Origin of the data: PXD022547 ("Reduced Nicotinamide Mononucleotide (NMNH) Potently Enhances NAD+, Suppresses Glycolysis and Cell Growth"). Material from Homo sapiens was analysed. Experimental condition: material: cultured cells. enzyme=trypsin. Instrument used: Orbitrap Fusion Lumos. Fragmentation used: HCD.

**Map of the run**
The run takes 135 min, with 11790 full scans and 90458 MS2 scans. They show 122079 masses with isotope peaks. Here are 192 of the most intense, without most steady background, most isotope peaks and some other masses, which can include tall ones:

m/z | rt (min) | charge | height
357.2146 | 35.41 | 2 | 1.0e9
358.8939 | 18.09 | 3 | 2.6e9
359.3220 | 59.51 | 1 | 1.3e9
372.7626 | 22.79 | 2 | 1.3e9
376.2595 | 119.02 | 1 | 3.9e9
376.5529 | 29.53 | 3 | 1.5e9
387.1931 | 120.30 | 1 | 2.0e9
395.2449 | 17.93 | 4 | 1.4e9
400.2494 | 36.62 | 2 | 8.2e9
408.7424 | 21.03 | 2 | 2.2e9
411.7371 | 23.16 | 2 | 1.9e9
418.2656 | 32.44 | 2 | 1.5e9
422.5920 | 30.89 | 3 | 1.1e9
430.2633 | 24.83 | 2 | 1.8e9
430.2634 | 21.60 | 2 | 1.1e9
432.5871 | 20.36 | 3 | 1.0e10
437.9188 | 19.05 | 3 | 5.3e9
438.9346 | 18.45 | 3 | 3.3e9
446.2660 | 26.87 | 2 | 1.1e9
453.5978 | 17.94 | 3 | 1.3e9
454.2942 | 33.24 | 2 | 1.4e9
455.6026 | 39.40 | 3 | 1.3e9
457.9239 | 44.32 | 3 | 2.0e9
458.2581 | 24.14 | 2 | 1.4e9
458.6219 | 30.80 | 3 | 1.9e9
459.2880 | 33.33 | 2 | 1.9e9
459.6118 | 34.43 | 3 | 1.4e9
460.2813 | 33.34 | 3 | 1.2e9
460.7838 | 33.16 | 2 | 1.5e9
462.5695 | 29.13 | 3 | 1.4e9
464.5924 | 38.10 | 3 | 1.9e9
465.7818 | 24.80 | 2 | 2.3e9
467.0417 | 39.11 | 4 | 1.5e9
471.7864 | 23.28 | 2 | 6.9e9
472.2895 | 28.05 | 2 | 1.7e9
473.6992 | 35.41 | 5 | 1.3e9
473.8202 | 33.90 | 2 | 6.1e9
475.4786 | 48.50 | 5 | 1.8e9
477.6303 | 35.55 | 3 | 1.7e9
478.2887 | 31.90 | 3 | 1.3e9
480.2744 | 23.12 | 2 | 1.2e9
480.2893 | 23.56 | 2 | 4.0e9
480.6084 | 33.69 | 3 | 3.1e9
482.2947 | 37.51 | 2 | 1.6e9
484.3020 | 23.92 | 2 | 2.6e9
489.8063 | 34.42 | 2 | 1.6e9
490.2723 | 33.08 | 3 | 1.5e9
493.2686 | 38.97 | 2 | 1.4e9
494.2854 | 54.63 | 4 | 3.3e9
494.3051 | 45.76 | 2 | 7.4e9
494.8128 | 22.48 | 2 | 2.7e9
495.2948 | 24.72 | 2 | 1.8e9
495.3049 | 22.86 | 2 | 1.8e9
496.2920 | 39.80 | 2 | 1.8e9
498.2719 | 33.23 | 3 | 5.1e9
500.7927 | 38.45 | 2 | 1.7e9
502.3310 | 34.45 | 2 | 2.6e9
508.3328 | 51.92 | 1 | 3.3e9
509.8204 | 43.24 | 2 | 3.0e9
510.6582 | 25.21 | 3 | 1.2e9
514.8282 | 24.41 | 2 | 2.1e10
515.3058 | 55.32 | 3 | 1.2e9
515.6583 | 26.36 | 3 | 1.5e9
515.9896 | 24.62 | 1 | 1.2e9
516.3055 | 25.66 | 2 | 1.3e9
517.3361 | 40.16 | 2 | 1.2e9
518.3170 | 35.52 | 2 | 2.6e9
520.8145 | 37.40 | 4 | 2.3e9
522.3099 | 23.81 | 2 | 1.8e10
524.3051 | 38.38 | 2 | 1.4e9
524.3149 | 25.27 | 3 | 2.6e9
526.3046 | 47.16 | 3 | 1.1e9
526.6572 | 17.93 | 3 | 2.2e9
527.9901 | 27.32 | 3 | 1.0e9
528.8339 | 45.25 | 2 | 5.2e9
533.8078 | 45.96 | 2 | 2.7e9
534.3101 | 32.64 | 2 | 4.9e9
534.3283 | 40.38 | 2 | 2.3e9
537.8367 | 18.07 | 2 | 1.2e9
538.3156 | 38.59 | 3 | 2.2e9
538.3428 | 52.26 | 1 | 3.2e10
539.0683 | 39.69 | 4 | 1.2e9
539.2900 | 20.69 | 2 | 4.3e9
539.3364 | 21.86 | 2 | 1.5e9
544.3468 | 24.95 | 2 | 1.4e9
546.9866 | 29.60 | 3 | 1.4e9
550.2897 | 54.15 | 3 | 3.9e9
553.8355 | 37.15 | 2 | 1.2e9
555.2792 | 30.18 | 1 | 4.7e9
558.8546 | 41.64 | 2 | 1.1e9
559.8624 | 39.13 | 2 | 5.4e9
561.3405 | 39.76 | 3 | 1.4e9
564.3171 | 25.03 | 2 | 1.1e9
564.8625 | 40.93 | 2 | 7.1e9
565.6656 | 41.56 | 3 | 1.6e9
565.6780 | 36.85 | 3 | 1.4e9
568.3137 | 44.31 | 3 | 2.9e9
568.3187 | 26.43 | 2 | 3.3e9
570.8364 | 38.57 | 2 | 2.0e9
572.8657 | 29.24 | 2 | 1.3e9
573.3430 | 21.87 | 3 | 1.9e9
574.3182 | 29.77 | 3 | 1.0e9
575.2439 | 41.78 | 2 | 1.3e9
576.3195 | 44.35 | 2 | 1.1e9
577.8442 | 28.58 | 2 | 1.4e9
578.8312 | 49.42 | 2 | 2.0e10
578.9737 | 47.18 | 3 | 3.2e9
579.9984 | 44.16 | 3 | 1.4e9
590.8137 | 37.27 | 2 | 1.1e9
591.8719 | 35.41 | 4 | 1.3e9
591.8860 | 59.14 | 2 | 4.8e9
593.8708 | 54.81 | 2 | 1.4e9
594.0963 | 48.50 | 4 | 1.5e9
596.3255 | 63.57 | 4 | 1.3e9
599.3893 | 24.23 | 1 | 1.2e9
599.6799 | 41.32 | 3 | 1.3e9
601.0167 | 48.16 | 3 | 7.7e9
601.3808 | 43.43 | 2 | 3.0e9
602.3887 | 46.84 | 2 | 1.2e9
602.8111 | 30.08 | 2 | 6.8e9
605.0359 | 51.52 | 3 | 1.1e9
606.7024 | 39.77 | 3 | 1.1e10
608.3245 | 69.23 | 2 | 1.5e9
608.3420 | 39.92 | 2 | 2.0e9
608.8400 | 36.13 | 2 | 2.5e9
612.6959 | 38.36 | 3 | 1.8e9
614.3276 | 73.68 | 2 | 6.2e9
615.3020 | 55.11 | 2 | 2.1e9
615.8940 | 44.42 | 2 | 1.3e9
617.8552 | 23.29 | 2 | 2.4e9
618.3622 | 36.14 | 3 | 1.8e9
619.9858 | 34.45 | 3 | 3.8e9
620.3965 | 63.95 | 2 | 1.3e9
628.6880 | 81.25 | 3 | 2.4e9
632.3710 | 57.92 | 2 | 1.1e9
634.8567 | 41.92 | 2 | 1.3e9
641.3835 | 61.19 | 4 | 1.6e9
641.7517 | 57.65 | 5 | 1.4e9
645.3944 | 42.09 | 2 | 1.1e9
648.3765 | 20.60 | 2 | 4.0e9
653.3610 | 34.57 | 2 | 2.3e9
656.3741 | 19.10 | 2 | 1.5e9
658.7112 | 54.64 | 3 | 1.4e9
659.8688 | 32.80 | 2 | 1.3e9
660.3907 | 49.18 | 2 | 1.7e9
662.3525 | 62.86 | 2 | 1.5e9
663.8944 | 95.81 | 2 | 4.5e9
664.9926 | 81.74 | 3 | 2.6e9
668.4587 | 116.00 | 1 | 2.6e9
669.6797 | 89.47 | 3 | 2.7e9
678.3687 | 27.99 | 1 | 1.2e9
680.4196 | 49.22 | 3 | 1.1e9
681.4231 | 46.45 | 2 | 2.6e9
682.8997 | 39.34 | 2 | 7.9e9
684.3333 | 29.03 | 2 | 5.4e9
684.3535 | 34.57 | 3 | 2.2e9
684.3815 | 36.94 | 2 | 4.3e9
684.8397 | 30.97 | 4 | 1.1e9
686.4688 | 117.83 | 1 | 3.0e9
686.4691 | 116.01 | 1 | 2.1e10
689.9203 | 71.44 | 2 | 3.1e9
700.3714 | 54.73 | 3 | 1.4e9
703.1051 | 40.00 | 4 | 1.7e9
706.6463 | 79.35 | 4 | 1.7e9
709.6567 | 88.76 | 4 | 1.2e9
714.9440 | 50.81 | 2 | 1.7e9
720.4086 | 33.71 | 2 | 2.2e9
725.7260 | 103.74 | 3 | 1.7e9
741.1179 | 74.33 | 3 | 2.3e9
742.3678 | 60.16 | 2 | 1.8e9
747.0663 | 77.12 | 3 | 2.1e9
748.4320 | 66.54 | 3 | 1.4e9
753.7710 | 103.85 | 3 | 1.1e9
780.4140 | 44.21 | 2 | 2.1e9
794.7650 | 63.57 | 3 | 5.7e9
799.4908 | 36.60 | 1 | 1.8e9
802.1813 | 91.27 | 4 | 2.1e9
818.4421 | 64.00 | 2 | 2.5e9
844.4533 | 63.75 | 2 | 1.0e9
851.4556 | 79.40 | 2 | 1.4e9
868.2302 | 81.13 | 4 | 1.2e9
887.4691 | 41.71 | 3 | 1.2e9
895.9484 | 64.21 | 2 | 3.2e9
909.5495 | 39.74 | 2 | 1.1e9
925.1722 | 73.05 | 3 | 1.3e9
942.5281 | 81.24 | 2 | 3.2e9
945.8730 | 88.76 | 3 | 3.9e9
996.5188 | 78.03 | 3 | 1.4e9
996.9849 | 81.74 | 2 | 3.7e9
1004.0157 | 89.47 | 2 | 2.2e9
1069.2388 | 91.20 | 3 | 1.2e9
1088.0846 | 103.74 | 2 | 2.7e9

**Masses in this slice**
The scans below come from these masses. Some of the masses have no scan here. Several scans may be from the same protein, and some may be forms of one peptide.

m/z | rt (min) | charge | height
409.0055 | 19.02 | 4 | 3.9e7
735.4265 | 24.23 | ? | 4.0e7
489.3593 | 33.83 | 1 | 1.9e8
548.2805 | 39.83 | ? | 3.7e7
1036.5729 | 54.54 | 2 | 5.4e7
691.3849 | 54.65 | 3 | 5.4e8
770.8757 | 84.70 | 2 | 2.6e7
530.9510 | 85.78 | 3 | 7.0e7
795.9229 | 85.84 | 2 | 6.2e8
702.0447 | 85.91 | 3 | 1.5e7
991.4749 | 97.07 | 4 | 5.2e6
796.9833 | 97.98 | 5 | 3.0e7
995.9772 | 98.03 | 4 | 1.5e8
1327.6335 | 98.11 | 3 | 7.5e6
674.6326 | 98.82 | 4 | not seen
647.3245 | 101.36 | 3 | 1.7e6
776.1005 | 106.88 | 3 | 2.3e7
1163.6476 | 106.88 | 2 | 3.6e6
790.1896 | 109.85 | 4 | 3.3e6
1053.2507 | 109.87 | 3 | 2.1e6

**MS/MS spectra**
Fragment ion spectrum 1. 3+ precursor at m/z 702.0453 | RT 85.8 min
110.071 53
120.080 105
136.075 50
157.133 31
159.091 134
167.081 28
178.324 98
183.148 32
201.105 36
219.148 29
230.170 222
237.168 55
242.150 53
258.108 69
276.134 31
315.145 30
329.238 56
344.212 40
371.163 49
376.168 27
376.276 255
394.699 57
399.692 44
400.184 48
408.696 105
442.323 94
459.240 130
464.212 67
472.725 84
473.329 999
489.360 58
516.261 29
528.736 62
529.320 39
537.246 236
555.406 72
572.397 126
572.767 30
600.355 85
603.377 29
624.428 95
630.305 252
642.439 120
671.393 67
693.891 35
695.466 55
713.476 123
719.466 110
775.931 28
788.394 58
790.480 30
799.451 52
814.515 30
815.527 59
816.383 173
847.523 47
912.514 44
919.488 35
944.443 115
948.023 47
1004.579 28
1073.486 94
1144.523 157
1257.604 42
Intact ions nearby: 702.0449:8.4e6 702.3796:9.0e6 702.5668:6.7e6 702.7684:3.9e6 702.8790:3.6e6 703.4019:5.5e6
Putative peptide: [TMT6plex]-NN[Deamidated]GNWQEALQFVPK[TMT6plex] (prob. 0.95)
Assigned peaks: 376.276 -> y1, 473.329 -> y2, 237.168 -> y2++, 572.397 -> y3, 719.466 -> y4, 847.523 -> y5, 344.212 -> b1, 459.240 -> b2, 516.261 -> b3, 630.305 -> b4, 816.383 -> b5, 944.443 -> b6, 1073.486 -> b7, 1144.523 -> b8, 1257.604 -> b9, 788.394 -> a5, 242.150 -> internal LQ, 258.108 -> internal QE, 276.134 -> internal QF, 315.145 -> internal WQ, 120.080 -> F immonium, 159.091 -> W immonium, 230.170 -> intact tag

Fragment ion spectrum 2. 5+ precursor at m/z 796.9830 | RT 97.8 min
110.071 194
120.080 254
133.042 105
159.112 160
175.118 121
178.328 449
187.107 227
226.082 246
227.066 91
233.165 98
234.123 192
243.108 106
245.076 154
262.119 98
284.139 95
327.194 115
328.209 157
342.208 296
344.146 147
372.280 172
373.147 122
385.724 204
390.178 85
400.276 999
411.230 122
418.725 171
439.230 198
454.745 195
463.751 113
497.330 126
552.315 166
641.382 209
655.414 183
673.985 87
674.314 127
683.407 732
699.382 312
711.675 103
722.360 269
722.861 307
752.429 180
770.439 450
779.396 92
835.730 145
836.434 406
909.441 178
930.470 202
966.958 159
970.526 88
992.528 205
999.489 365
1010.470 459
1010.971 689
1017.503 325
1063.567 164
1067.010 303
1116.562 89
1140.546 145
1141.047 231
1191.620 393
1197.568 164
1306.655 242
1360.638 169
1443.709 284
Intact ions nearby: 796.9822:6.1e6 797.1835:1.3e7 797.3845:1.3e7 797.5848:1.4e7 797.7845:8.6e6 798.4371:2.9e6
Putative peptide: [TMT6plex]-GLPWSC[Carbamidomethyl]SVEDVQNFLSDC[Carbamidomethyl]TIHDGAAGVHFIYTR (prob. 0.99)
Assigned peaks: 175.118 -> y1, 439.230 -> y3, 552.315 -> y4, 699.382 -> y5, 836.434 -> y6, 418.725 -> y6++, 992.528 -> y8, 1063.567 -> y9, 1191.620 -> y11, 1306.655 -> y12, 1443.709 -> y13, 722.360 -> y13++, 909.441 -> y16++, 966.958 -> y17++, 1010.470 -> y18++, 673.985 -> y18+++, 1067.010 -> y19++, 711.675 -> y19+++, 1140.546 -> y20++, 1197.568 -> y21++, 400.276 -> b2, 497.330 -> b3, 683.407 -> b4, 770.439 -> b5, 930.470 -> b6, 1017.503 -> b7, 1116.562 -> b8, 1360.638 -> b10, 752.429 -> b5-H2O, 999.489 -> b7-H2O, 372.280 -> a2, 655.414 -> a4, 159.112 -> internal SV-CO, 187.107 -> internal SV, 227.066 -> internal ED-H2O, 234.123 -> internal NF-CO, 243.108 -> internal QN, 245.076 -> internal ED, 262.119 -> internal NF, 284.139 -> internal PW, 344.146 -> internal VED, 390.178 -> internal QNF, 110.071 -> H immonium, 120.080 -> F immonium, 133.042 -> C(cam) immonium, 674.314 -> y18+++ isotope, 722.861 -> y13++ isotope, 1010.971 -> y18++ isotope, 1141.047 -> y20++ isotope

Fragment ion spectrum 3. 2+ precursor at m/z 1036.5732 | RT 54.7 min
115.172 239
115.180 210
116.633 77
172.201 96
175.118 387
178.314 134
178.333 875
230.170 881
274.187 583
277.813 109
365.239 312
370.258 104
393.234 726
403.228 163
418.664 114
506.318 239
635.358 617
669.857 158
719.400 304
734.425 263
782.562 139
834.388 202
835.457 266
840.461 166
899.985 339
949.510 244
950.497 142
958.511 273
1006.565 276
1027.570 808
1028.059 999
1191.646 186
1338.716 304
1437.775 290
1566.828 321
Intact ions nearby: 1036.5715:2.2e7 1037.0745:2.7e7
Putative peptide: [TMT6plex]-YIEVFK[TMT6plex]SSQEEVR (prob. 0.99)
Assigned peaks: 175.118 -> y1, 274.187 -> y2, 403.228 -> y3, 834.388 -> y7, 1191.646 -> y8, 1338.716 -> y9, 669.857 -> y9++, 1437.775 -> y10, 719.400 -> y10++, 1566.828 -> y11, 840.461 -> y12++, 393.234 -> b1, 506.318 -> b2, 635.358 -> b3, 734.425 -> b4, 835.457 -> b10++, 899.985 -> b11++, 949.510 -> b12++, 365.239 -> a1, 1027.570 -> precursor-H2O++, 1028.059 -> precursor-NH3++, 230.170 -> intact tag

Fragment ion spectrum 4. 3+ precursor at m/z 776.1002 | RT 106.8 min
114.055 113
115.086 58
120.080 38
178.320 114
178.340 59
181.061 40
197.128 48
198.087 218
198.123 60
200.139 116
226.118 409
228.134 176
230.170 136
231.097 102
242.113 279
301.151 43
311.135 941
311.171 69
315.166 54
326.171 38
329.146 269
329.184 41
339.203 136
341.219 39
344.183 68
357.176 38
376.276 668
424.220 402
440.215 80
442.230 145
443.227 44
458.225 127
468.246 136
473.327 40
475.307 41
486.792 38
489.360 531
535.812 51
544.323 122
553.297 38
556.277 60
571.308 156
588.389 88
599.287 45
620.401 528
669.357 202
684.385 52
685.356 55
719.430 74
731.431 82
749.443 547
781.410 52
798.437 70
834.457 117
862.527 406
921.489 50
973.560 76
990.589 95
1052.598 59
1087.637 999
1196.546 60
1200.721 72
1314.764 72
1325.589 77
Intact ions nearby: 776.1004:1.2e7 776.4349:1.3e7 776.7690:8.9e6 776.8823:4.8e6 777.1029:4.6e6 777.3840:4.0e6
Putative peptide: [Acetyl]-AQSINITELNLPQLEMLK[TMT6plex] (prob. 0.99)
Assigned peaks: 376.276 -> y1, 489.360 -> y2, 620.401 -> y3, 749.443 -> y4, 862.527 -> y5, 990.589 -> y6, 1087.637 -> y7, 544.323 -> y7++, 1200.721 -> y8, 1314.764 -> y9, 114.055 -> b1, 242.113 -> b2, 329.146 -> b3, 442.230 -> b4, 556.277 -> b5, 669.357 -> b6, 731.431 -> y4-H2O, 973.560 -> y6-NH3, 486.792 -> y6-H2O++, 535.812 -> y7-NH3++, 311.135 -> b3-H2O, 424.220 -> b4-H2O, 301.151 -> a3, 198.123 -> internal PQ-CO, 200.139 -> internal IN-CO, 226.118 -> internal PQ, 228.134 -> internal IN, 231.097 -> internal TE, 311.171 -> internal QSI-H2O, 315.166 -> internal SIN, 326.171 -> internal ITE-H2O, 329.184 -> internal QSI, 339.203 -> internal LPQ, 341.219 -> internal INI, 344.183 -> internal ITE, 357.176 -> internal ELN, 443.227 -> internal QSIN, 458.225 -> internal NITE, 468.246 -> internal PQLE, 599.287 -> internal PQLEM, 230.170 -> intact tag

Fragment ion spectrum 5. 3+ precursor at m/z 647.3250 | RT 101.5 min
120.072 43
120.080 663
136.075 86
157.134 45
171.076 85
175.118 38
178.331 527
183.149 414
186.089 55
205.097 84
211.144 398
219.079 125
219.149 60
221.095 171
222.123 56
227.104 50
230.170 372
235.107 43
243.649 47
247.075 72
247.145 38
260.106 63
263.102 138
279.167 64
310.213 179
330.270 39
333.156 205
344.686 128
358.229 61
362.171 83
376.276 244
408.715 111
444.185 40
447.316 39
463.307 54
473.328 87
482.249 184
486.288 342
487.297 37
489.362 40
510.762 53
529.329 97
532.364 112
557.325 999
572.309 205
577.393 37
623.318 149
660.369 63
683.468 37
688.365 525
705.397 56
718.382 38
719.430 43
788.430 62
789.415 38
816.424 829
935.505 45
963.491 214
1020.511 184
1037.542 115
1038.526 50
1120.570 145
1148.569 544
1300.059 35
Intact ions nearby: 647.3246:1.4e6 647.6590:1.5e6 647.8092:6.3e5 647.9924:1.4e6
Putative peptide: [TMT6plex]-GAQAMQFGQPLVFDMA (prob. 0.99)
Assigned peaks: 221.095 -> y2, 358.229 -> b2, 486.288 -> b3, 557.325 -> b4, 688.365 -> b5, 816.424 -> b6, 963.491 -> b7, 1020.511 -> b8, 1148.569 -> b9, 529.329 -> a4, 660.369 -> a5, 788.430 -> a6, 1120.570 -> a9, 183.149 -> internal PL-CO, 186.089 -> internal GQ, 205.097 -> internal FG, 211.144 -> internal PL, 219.079 -> internal DM-CO, 219.149 -> internal VF-CO, 235.107 -> internal FD-CO, 247.075 -> internal DM, 247.145 -> internal VF, 260.106 -> internal MQ, 263.102 -> internal FD, 310.213 -> internal PLV, 333.156 -> internal QFG, 362.171 -> internal VFD, 572.309 -> internal PLVFD, 120.080 -> F immonium, 230.170 -> intact tag

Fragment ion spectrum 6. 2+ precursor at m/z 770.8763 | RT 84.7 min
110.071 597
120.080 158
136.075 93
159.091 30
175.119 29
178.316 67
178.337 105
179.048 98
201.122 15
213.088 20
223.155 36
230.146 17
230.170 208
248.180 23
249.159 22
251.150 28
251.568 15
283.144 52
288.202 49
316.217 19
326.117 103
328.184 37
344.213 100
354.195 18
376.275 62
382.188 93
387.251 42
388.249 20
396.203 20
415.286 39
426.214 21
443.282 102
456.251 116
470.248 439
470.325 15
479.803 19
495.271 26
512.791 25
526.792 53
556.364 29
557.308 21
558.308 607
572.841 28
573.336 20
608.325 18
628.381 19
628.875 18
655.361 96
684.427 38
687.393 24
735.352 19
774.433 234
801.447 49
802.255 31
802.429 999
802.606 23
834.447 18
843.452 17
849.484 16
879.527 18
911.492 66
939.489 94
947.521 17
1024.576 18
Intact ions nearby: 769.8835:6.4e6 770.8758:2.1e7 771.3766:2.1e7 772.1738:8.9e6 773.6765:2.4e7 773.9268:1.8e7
Putative peptide: [TMT6plex]-NVDPFHIYFC[Carbamidomethyl] (prob. 0.99)
Assigned peaks: 179.048 -> y1, 326.117 -> y2, 344.213 -> b1, 443.282 -> b2, 558.308 -> b3, 655.361 -> b4, 802.429 -> b5, 939.489 -> b6, 470.248 -> b6++, 526.792 -> b7++, 608.325 -> b8++, 316.217 -> a1, 415.286 -> a2, 774.433 -> a5, 911.492 -> a6, 213.088 -> internal DP, 223.155 -> internal HI-CO, 251.150 -> internal HI, 382.188 -> internal PFH, 495.271 -> internal PFHI, 110.071 -> H immonium, 120.080 -> F immonium, 136.075 -> Y immonium, 230.170 -> intact tag

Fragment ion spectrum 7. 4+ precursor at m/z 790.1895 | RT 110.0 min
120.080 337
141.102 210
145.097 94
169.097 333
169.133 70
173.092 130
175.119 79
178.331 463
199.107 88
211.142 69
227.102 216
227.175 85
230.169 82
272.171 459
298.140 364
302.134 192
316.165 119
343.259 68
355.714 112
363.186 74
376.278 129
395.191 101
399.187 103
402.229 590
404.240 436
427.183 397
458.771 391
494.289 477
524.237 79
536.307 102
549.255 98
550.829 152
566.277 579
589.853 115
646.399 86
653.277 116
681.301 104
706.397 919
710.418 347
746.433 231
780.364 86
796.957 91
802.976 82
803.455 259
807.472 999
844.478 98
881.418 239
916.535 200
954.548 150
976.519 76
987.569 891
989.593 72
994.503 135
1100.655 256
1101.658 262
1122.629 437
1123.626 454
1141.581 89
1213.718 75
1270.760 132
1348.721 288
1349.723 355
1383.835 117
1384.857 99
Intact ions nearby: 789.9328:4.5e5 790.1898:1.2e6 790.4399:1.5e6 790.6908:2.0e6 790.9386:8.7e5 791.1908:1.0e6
Putative peptide: [TMT6plex]-LFTDPLALLGLPAEEPEPAFPPVLEPR (prob. 0.99)
Assigned peaks: 175.119 -> y1, 272.171 -> y2, 710.418 -> y6, 355.714 -> y6++, 807.472 -> y7, 404.240 -> y7++, 954.548 -> y8, 1122.629 -> y10, 1348.721 -> y12, 706.397 -> b4, 803.455 -> b5, 916.535 -> b6, 987.569 -> b7, 1100.655 -> b8, 1270.760 -> b10, 1383.835 -> b11, 141.102 -> internal PA-CO, 169.097 -> internal PA, 199.107 -> internal EP-CO, 211.142 -> internal PL, 227.102 -> internal EP, 227.175 -> internal LL, 298.140 -> internal PAE, 316.165 -> internal PAF, 395.191 -> internal PEPA, 427.183 -> internal PAEE, 524.237 -> internal PAEEP, 536.307 -> internal PPVLE, 653.277 -> internal PAEEPE, 120.080 -> F immonium, 230.169 -> intact tag, 1101.658 -> b8 isotope, 1123.626 -> y10 isotope, 1349.723 -> y12 isotope

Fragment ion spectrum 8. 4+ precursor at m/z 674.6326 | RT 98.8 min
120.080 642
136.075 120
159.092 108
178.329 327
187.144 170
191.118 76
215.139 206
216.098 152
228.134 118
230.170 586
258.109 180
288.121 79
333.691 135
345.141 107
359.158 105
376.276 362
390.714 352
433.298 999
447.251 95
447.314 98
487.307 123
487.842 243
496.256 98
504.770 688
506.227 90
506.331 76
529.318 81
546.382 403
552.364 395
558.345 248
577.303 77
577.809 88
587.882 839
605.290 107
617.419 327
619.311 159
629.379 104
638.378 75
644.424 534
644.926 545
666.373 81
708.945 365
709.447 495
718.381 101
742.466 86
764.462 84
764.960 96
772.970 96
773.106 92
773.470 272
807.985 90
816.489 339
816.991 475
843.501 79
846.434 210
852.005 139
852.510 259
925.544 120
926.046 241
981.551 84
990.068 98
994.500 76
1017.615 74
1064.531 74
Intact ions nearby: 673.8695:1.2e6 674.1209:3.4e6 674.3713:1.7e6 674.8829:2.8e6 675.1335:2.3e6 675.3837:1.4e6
Putative peptide: ITGEAFVQFASQELAEK[TMT6plex]ALGK[TMT6plex] (prob. 0.99)
Assigned peaks: 376.276 -> y1, 433.298 -> y2, 546.382 -> y3, 617.419 -> y4, 487.842 -> y5++, 552.364 -> y6++, 587.882 -> y7++, 644.424 -> y8++, 708.945 -> y9++, 772.970 -> y10++, 816.489 -> y11++, 852.005 -> y12++, 925.544 -> y13++, 215.139 -> b2, 619.311 -> b6, 718.381 -> b7, 846.434 -> b8, 764.462 -> y10-NH3++, 807.985 -> y11-NH3++, 843.501 -> y12-NH3++, 187.144 -> a2, 216.098 -> internal SQ, 228.134 -> internal VQ, 258.109 -> internal QE, 288.121 -> internal TGE, 345.141 -> internal SQE, 359.158 -> internal TGEA, 487.307 -> internal EK[TMT6plex], 558.345 -> internal AEK[TMT6plex], 629.379 -> internal AEK[TMT6plex]A, 120.080 -> F immonium, 230.170 -> intact tag, 644.926 -> y8++ isotope, 709.447 -> y9++ isotope, 764.960 -> y10-NH3++ isotope, 816.991 -> y11++ isotope, 852.510 -> y12++ isotope, 926.046 -> y13++ isotope

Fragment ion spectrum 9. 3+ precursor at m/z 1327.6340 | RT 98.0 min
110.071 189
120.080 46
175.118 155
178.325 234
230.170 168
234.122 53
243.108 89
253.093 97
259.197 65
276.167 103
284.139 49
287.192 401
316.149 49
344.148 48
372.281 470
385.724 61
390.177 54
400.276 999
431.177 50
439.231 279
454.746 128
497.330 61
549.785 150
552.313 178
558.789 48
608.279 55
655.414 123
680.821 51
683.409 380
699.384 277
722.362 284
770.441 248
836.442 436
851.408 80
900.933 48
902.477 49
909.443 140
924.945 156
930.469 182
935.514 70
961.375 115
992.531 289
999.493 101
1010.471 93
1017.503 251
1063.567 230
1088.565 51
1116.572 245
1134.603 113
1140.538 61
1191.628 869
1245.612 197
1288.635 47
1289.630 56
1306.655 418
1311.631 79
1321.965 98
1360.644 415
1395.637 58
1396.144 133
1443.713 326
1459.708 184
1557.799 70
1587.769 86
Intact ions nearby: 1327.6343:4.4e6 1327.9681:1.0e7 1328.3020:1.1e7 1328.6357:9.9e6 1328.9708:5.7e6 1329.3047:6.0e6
Same neutral mass as scan 2, at another charge and at about the same time. The peaks in common include that scan's y9, y11, y12, y13, y13++, y16++, y18++ and y20++.
Putative peptide: [TMT6plex]-GLPWSC[Carbamidomethyl]SVEDVQNFLSDC[Carbamidomethyl]TIHDGAAGVHFIYTR (prob. 0.99)
Assigned peaks: 175.118 -> y1, 276.167 -> y2, 439.231 -> y3, 552.313 -> y4, 699.384 -> y5, 836.442 -> y6, 935.514 -> y7, 992.531 -> y8, 1063.567 -> y9, 1134.603 -> y10, 1191.628 -> y11, 1306.655 -> y12, 1443.713 -> y13, 722.362 -> y13++, 909.443 -> y16++, 1010.471 -> y18++, 1140.538 -> y20++, 287.192 -> b1, 400.276 -> b2, 497.330 -> b3, 683.409 -> b4, 770.441 -> b5, 930.469 -> b6, 1017.503 -> b7, 1116.572 -> b8, 1245.612 -> b9, 1360.644 -> b10, 1459.708 -> b11, 1587.769 -> b12, 1395.637 -> b22++, 1288.635 -> y12-H2O, 1289.630 -> y12-NH3, 900.933 -> y16-NH3++, 999.493 -> b7-H2O, 259.197 -> a1, 372.281 -> a2, 655.414 -> a4, 902.477 -> a6, 1321.965 -> precursor-NH3+++, 243.108 -> internal QN, 253.093 -> internal HD, 284.139 -> internal PW, 316.149 -> internal SVE, 344.148 -> internal VED, 390.177 -> internal QNF, 431.177 -> internal SVED, 110.071 -> H immonium, 120.080 -> F immonium, 230.170 -> intact tag, 1396.144 -> b22++ isotope

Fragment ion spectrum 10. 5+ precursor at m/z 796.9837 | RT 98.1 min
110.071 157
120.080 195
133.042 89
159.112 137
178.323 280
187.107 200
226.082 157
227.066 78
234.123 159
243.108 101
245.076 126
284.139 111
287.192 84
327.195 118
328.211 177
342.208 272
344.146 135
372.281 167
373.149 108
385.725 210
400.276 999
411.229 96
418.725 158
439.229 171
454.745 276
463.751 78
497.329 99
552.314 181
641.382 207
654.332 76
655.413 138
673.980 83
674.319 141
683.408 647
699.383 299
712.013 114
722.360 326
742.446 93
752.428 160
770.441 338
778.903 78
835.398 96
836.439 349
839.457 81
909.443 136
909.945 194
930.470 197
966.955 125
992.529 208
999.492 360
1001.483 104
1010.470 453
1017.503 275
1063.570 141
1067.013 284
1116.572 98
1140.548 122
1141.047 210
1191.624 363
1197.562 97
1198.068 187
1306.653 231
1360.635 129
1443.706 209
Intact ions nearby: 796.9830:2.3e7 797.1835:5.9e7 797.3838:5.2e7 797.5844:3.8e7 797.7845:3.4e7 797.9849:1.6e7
Same neutral mass as scan 9, in a different charge state and at about the same time. Recurring here: scan 9's y9, y11, y12, y13, y13++, y16++, y18++ and y20++.
Putative peptide: [TMT6plex]-GLPWSC[Carbamidomethyl]SVEDVQNFLSDC[Carbamidomethyl]TIHDGAAGVHFIYTR (prob. 0.99)
Assigned peaks: 439.229 -> y3, 552.314 -> y4, 699.383 -> y5, 836.439 -> y6, 418.725 -> y6++, 992.529 -> y8, 1063.570 -> y9, 1191.624 -> y11, 1306.653 -> y12, 1443.706 -> y13, 722.360 -> y13++, 778.903 -> y14++, 909.443 -> y16++, 966.955 -> y17++, 1010.470 -> y18++, 673.980 -> y18+++, 1067.013 -> y19++, 1140.548 -> y20++, 1197.562 -> y21++, 287.192 -> b1, 400.276 -> b2, 497.329 -> b3, 683.408 -> b4, 770.441 -> b5, 930.470 -> b6, 1017.503 -> b7, 1116.572 -> b8, 1360.635 -> b10, 752.428 -> b5-H2O, 999.492 -> b7-H2O, 372.281 -> a2, 655.413 -> a4, 742.446 -> a5, 159.112 -> internal SV-CO, 187.107 -> internal SV, 227.066 -> internal ED-H2O, 243.108 -> internal QN, 245.076 -> internal ED, 284.139 -> internal PW, 344.146 -> internal VED, 110.071 -> H immonium, 120.080 -> F immonium, 133.042 -> C(cam) immonium, 674.319 -> y18+++ isotope, 909.945 -> y16++ isotope, 1141.047 -> y20++ isotope, 1198.068 -> y21++ isotope

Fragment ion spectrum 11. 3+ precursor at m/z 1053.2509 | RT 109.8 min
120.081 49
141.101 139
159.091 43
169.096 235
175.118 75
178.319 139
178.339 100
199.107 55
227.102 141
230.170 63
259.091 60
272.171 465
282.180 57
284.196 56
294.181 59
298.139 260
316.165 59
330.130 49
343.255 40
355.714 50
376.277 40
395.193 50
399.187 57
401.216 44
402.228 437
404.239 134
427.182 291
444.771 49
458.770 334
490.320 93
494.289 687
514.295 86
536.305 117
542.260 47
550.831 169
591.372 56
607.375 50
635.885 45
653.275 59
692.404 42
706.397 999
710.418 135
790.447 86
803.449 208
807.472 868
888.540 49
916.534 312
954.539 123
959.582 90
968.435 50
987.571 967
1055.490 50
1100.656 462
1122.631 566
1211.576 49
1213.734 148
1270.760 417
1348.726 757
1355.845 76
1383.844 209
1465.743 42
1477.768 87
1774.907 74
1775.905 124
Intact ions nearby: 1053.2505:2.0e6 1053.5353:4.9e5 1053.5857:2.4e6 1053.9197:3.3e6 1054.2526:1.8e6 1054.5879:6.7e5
Same neutral mass as scan 7, in a different charge state and at about the same time. Shared peaks include that scan's y2, y6, y6++, y7, y7++, y8, y10 and y12.
Putative peptide: [TMT6plex]-LFTDPLALLGLPAEEPEPAFPPVLEPR (prob. 0.99)
Assigned peaks: 175.118 -> y1, 272.171 -> y2, 401.216 -> y3, 514.295 -> y4, 710.418 -> y6, 355.714 -> y6++, 807.472 -> y7, 404.239 -> y7++, 954.539 -> y8, 1122.631 -> y10, 1348.726 -> y12, 1477.768 -> y13, 1774.907 -> y16, 343.255 -> b1, 490.320 -> b2, 591.372 -> b3, 706.397 -> b4, 803.449 -> b5, 916.534 -> b6, 987.571 -> b7, 1100.656 -> b8, 1213.734 -> b9, 1270.760 -> b10, 1383.844 -> b11, 692.404 -> y6-H2O, 790.447 -> y7-NH3, 888.540 -> a6, 959.582 -> a7, 1355.845 -> a11, 141.101 -> internal PA-CO, 169.096 -> internal PA, 199.107 -> internal EP-CO, 227.102 -> internal EP, 259.091 -> internal EE, 282.180 -> internal PLA, 284.196 -> internal LLG, 294.181 -> internal PPV, 298.139 -> internal PAE, 316.165 -> internal PAF, 330.130 -> internal AEE, 395.193 -> internal PEPA, 427.182 -> internal PAEE, 536.305 -> internal PPVLE, 542.260 -> internal PEPAF, 653.275 -> internal PAEEPE, 120.081 -> F immonium, 230.170 -> intact tag, 1775.905 -> y16 isotope

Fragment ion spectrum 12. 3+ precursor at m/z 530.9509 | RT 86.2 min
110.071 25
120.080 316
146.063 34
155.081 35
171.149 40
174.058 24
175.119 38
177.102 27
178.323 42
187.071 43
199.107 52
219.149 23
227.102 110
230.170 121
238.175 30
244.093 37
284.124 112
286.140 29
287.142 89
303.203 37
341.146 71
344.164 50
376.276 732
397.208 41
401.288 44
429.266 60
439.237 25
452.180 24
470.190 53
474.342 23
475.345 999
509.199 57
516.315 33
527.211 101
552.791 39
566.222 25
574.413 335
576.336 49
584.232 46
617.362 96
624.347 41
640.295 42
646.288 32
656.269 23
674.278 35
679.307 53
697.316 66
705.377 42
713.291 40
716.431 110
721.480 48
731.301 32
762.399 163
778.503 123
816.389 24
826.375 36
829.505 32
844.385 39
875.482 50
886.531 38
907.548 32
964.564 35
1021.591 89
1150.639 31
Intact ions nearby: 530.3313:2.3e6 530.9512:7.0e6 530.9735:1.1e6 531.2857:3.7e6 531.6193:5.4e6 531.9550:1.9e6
Putative peptide: [Acetyl]-MLGPEGGEGFVVK[TMT6plex] (prob. 0.99)
Assigned peaks: 376.276 -> y1, 475.345 -> y2, 238.175 -> y2++, 574.413 -> y3, 721.480 -> y4, 778.503 -> y5, 907.548 -> y6, 964.564 -> y7, 1021.591 -> y8, 1150.639 -> y9, 624.347 -> y10++, 174.058 -> b1, 287.142 -> b2, 344.164 -> b3, 146.063 -> a1, 155.081 -> internal GP, 187.071 -> internal EG, 199.107 -> internal PE-CO, 227.102 -> internal PE, 244.093 -> internal EGG, 284.124 -> internal GPE, 341.146 -> internal GPEG, 397.208 -> internal LGPE, 470.190 -> internal PEGGE, 527.211 -> internal PEGGEG, 120.080 -> F immonium, 230.170 -> intact tag

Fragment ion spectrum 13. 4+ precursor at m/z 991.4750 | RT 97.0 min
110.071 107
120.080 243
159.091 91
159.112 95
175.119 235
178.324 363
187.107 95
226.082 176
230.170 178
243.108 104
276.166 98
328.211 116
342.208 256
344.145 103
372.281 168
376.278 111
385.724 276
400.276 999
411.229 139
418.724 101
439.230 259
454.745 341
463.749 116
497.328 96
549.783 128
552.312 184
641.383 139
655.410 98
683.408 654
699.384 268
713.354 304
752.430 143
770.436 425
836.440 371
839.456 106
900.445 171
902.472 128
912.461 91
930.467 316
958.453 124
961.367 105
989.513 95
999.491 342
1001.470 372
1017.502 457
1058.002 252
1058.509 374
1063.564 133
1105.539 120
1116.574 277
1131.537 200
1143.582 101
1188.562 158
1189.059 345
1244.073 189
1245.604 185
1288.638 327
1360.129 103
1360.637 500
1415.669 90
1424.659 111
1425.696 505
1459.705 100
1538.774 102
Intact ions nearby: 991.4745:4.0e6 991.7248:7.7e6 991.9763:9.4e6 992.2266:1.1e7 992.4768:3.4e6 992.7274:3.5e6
Relative to scan 2, this peptide measures about 18.01 Da lighter. Recurring here: scan 2's b10, y1, y3, y4, y5, y6, y6++ and y9. Moved by the same mass, divided by the ion's charge: that scan's y12 to 1288.638, y13 to 1425.696, y13++ to 713.354, y16++ to 900.445, y18++ to 1001.470.
Putative peptide: [TMT6plex]-GLPWSC[Carbamidomethyl]SVEDVQNFLSDC[Carbamidomethyl]TIHD[Dehydrated]GAAGVHFIYTR (prob. 0.85)
Assigned peaks: 175.119 -> y1, 276.166 -> y2, 439.230 -> y3, 552.312 -> y4, 699.384 -> y5, 836.440 -> y6, 418.724 -> y6++, 1063.564 -> y9, 1288.638 -> y12, 1425.696 -> y13, 713.354 -> y13++, 1538.774 -> y14, 900.445 -> y16++, 1001.470 -> y18++, 1058.002 -> y19++, 1131.537 -> y20++, 1188.562 -> y21++, 400.276 -> b2, 497.328 -> b3, 683.408 -> b4, 770.436 -> b5, 930.467 -> b6, 1017.502 -> b7, 1116.574 -> b8, 1245.604 -> b9, 1360.637 -> b10, 1459.705 -> b11, 1244.073 -> y22-NH3++, 752.430 -> b5-H2O, 912.461 -> b6-H2O, 999.491 -> b7-H2O, 372.281 -> a2, 655.410 -> a4, 902.472 -> a6, 989.513 -> a7, 159.112 -> internal SV-CO, 187.107 -> internal SV, 226.082 -> internal D[Dehydrated]GA, 243.108 -> internal QN, 344.145 -> internal VED, 110.071 -> H immonium, 120.080 -> F immonium, 159.091 -> W immonium, 230.170 -> intact tag, 1058.509 -> y19++ isotope, 1189.059 -> y21++ isotope

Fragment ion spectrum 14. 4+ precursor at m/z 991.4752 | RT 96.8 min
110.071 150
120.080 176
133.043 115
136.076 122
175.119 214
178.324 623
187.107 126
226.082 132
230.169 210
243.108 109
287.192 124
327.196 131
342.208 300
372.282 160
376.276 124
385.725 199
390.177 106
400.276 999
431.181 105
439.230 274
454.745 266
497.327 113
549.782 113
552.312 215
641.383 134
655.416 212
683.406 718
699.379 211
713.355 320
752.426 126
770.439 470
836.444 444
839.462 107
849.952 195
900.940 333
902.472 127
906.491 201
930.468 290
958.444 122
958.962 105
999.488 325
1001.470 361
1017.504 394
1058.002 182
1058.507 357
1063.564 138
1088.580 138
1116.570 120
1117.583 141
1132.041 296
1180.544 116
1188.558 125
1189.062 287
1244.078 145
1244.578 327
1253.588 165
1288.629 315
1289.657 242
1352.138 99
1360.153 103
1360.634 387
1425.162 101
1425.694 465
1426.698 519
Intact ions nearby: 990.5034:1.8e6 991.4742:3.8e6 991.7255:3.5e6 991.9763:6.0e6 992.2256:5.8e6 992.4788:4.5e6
The same precursor as scan 13 and at about the same time. Shared peaks include that scan's y6, y9, y12, y13, y13++, y18++, y19++ and y21++.
Putative peptide: [TMT6plex]-GLPWSC[Carbamidomethyl]SVEDVQNFLSDC[Carbamidomethyl]TIHD[Dehydrated]GAAGVHFIYTR (prob. 0.85)
Assigned peaks: 175.119 -> y1, 439.230 -> y3, 552.312 -> y4, 699.379 -> y5, 836.444 -> y6, 1063.564 -> y9, 1288.629 -> y12, 1425.694 -> y13, 713.355 -> y13++, 1001.470 -> y18++, 1058.002 -> y19++, 1188.558 -> y21++, 287.192 -> b1, 400.276 -> b2, 497.327 -> b3, 683.406 -> b4, 770.439 -> b5, 930.468 -> b6, 1017.504 -> b7, 1116.570 -> b8, 1360.634 -> b10, 1117.583 -> y10-NH3, 1244.078 -> y22-NH3++, 752.426 -> b5-H2O, 999.488 -> b7-H2O, 372.282 -> a2, 655.416 -> a4, 902.472 -> a6, 1088.580 -> a8, 187.107 -> internal SV, 226.082 -> internal D[Dehydrated]GA, 243.108 -> internal QN, 390.177 -> internal QNF, 110.071 -> H immonium, 120.080 -> F immonium, 133.043 -> C(cam) immonium, 136.076 -> Y immonium, 230.169 -> intact tag, 1058.507 -> y19++ isotope, 1189.062 -> y21++ isotope, 1244.578 -> y22-NH3++ isotope, 1426.698 -> y13 isotope

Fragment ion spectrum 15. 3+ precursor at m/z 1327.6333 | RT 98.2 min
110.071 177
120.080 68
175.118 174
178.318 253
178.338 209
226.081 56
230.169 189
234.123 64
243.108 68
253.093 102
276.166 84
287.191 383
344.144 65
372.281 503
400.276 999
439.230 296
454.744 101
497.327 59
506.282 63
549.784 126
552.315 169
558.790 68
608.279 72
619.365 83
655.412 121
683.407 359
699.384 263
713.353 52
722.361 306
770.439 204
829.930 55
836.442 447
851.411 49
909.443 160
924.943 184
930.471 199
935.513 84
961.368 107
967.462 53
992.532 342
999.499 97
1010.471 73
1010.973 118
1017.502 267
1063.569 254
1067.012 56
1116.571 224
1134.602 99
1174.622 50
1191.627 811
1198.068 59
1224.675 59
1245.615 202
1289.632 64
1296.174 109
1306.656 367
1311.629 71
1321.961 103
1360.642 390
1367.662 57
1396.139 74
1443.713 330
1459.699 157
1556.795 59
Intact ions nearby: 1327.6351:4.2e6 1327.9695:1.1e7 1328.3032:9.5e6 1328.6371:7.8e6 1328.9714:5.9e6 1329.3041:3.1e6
The same neutral mass as scan 2, at another charge and at about the same time. Recurring here: scan 2's y9, y11, y12, y13, y13++, y16++, y18++ and y19++.
Putative peptide: [TMT6plex]-GLPWSC[Carbamidomethyl]SVEDVQNFLSDC[Carbamidomethyl]TIHDGAAGVHFIYTR (prob. 0.99)
Assigned peaks: 175.118 -> y1, 276.166 -> y2, 439.230 -> y3, 552.315 -> y4, 699.384 -> y5, 836.442 -> y6, 935.513 -> y7, 992.532 -> y8, 1063.569 -> y9, 1134.602 -> y10, 1191.627 -> y11, 1306.656 -> y12, 1443.713 -> y13, 722.361 -> y13++, 1556.795 -> y14, 909.443 -> y16++, 1010.471 -> y18++, 1067.012 -> y19++, 287.191 -> b1, 400.276 -> b2, 497.327 -> b3, 683.407 -> b4, 770.439 -> b5, 930.471 -> b6, 1017.502 -> b7, 1116.571 -> b8, 1245.615 -> b9, 1360.642 -> b10, 1459.699 -> b11, 1289.632 -> y12-NH3, 713.353 -> y13-H2O++, 999.499 -> b7-H2O, 372.281 -> a2, 655.412 -> a4, 1321.961 -> precursor-NH3+++, 243.108 -> internal QN, 253.093 -> internal HD, 344.144 -> internal VED, 110.071 -> H immonium, 120.080 -> F immonium, 230.169 -> intact tag, 1010.973 -> y18++ isotope

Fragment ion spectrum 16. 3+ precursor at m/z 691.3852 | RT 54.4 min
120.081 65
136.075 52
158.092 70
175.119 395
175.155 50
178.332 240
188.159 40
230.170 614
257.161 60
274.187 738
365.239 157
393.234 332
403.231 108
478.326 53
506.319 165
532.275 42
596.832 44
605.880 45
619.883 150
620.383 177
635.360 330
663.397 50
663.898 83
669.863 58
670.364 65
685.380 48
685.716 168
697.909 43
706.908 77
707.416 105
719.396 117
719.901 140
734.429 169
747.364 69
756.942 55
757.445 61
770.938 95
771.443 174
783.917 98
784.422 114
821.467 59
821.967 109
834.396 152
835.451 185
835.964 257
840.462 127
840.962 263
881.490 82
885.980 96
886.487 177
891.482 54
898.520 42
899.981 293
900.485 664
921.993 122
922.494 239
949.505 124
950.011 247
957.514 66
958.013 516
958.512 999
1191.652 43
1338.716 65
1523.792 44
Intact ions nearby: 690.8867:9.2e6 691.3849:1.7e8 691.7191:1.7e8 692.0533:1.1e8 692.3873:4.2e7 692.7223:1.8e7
The same neutral mass as scan 3, in a different charge state and at about the same time. Shared peaks include scan 3's y2, y3, y7, y8, y9, y9++, y10++ and y12++.
Putative peptide: [TMT6plex]-YIEVFK[TMT6plex]SSQEEVR (prob. 0.99)
Assigned peaks: 175.119 -> y1, 274.187 -> y2, 403.231 -> y3, 532.275 -> y4, 747.364 -> y6, 834.396 -> y7, 1191.652 -> y8, 1338.716 -> y9, 669.863 -> y9++, 719.396 -> y10++, 783.917 -> y11++, 840.462 -> y12++, 393.234 -> b1, 506.319 -> b2, 635.360 -> b3, 734.429 -> b4, 881.490 -> b5, 619.883 -> b6++, 663.397 -> b7++, 706.908 -> b8++, 770.938 -> b9++, 835.451 -> b10++, 899.981 -> b11++, 949.505 -> b12++, 158.092 -> y1-NH3, 257.161 -> y2-NH3, 697.909 -> b8-H2O++, 891.482 -> b11-NH3++, 365.239 -> a1, 478.326 -> a2, 685.380 -> precursor-H2O+++, 685.716 -> precursor-NH3+++, 120.081 -> F immonium, 136.075 -> Y immonium, 230.170 -> intact tag, 620.383 -> b6++ isotope, 670.364 -> y9++ isotope, 719.901 -> y10++ isotope, 771.443 -> b9++ isotope, 784.422 -> y11++ isotope, 950.011 -> b12++ isotope

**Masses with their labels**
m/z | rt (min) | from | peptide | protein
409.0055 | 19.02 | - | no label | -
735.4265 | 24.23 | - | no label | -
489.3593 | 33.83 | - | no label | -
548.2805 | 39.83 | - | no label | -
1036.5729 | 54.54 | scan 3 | [TMT6plex]-YIEVFK[TMT6plex]SSQEEVR | HNRNPF
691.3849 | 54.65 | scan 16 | [TMT6plex]-YIEVFK[TMT6plex]SSQEEVR | HNRNPF
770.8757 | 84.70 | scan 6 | [TMT6plex]-NVDPFHIYFC[Carbamidomethyl] | TRMT10C
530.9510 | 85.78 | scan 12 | [Acetyl]-MLGPEGGEGFVVK[TMT6plex] | HNRNPF
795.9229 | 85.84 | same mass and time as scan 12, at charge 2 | [Acetyl]-MLGPEGGEGFVVK[TMT6plex] | HNRNPF
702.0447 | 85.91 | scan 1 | [TMT6plex]-NN[Deamidated]GNWQEALQFVPK[TMT6plex] | TRMT10C
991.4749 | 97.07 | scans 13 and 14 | [TMT6plex]-GLPWSC[Carbamidomethyl]SVEDVQNFLSDC[Carbamidomethyl]TIHD[Dehydrated]GAAGVHFIYTR | HNRNPF
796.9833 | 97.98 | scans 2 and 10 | [TMT6plex]-GLPWSC[Carbamidomethyl]SVEDVQNFLSDC[Carbamidomethyl]TIHDGAAGVHFIYTR | HNRNPF
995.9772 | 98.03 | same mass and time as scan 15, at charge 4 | [TMT6plex]-GLPWSC[Carbamidomethyl]SVEDVQNFLSDC[Carbamidomethyl]TIHDGAAGVHFIYTR | HNRNPF
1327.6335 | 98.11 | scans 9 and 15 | [TMT6plex]-GLPWSC[Carbamidomethyl]SVEDVQNFLSDC[Carbamidomethyl]TIHDGAAGVHFIYTR | HNRNPF
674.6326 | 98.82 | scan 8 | ITGEAFVQFASQELAEK[TMT6plex]ALGK[TMT6plex] | HNRNPF
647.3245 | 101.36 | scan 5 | [TMT6plex]-GAQAMQFGQPLVFDMA | TRMT10C
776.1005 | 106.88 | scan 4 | [Acetyl]-AQSINITELNLPQLEMLK[TMT6plex] | PFDN5
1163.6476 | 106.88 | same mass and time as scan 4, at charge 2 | [Acetyl]-AQSINITELNLPQLEMLK[TMT6plex] | PFDN5
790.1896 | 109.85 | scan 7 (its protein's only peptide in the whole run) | [TMT6plex]-LFTDPLALLGLPAEEPEPAFPPVLEPR | SIPA1 (rests on one peptide)
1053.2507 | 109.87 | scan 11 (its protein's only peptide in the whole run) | [TMT6plex]-LFTDPLALLGLPAEEPEPAFPPVLEPR | SIPA1 (rests on one peptide)

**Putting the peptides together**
- Scans 1, 5 and 6: 3 peptides of tRNA methyltransferase 10 homolog C (TRMT10C, Q7L0Y3). These scans cover residues 195-210, 237-246 and 365-378 of its 403 residues.
- Scans 2, 3, 8, 9, 10, 12, 13, 14, 15 and 16: 4 peptides of Heterogeneous nuclear ribonucleoprotein F (HNRNPF, P52597). These scans cover residues 2-14, 17-49, 151-171 and 180-192 of its 415 residues.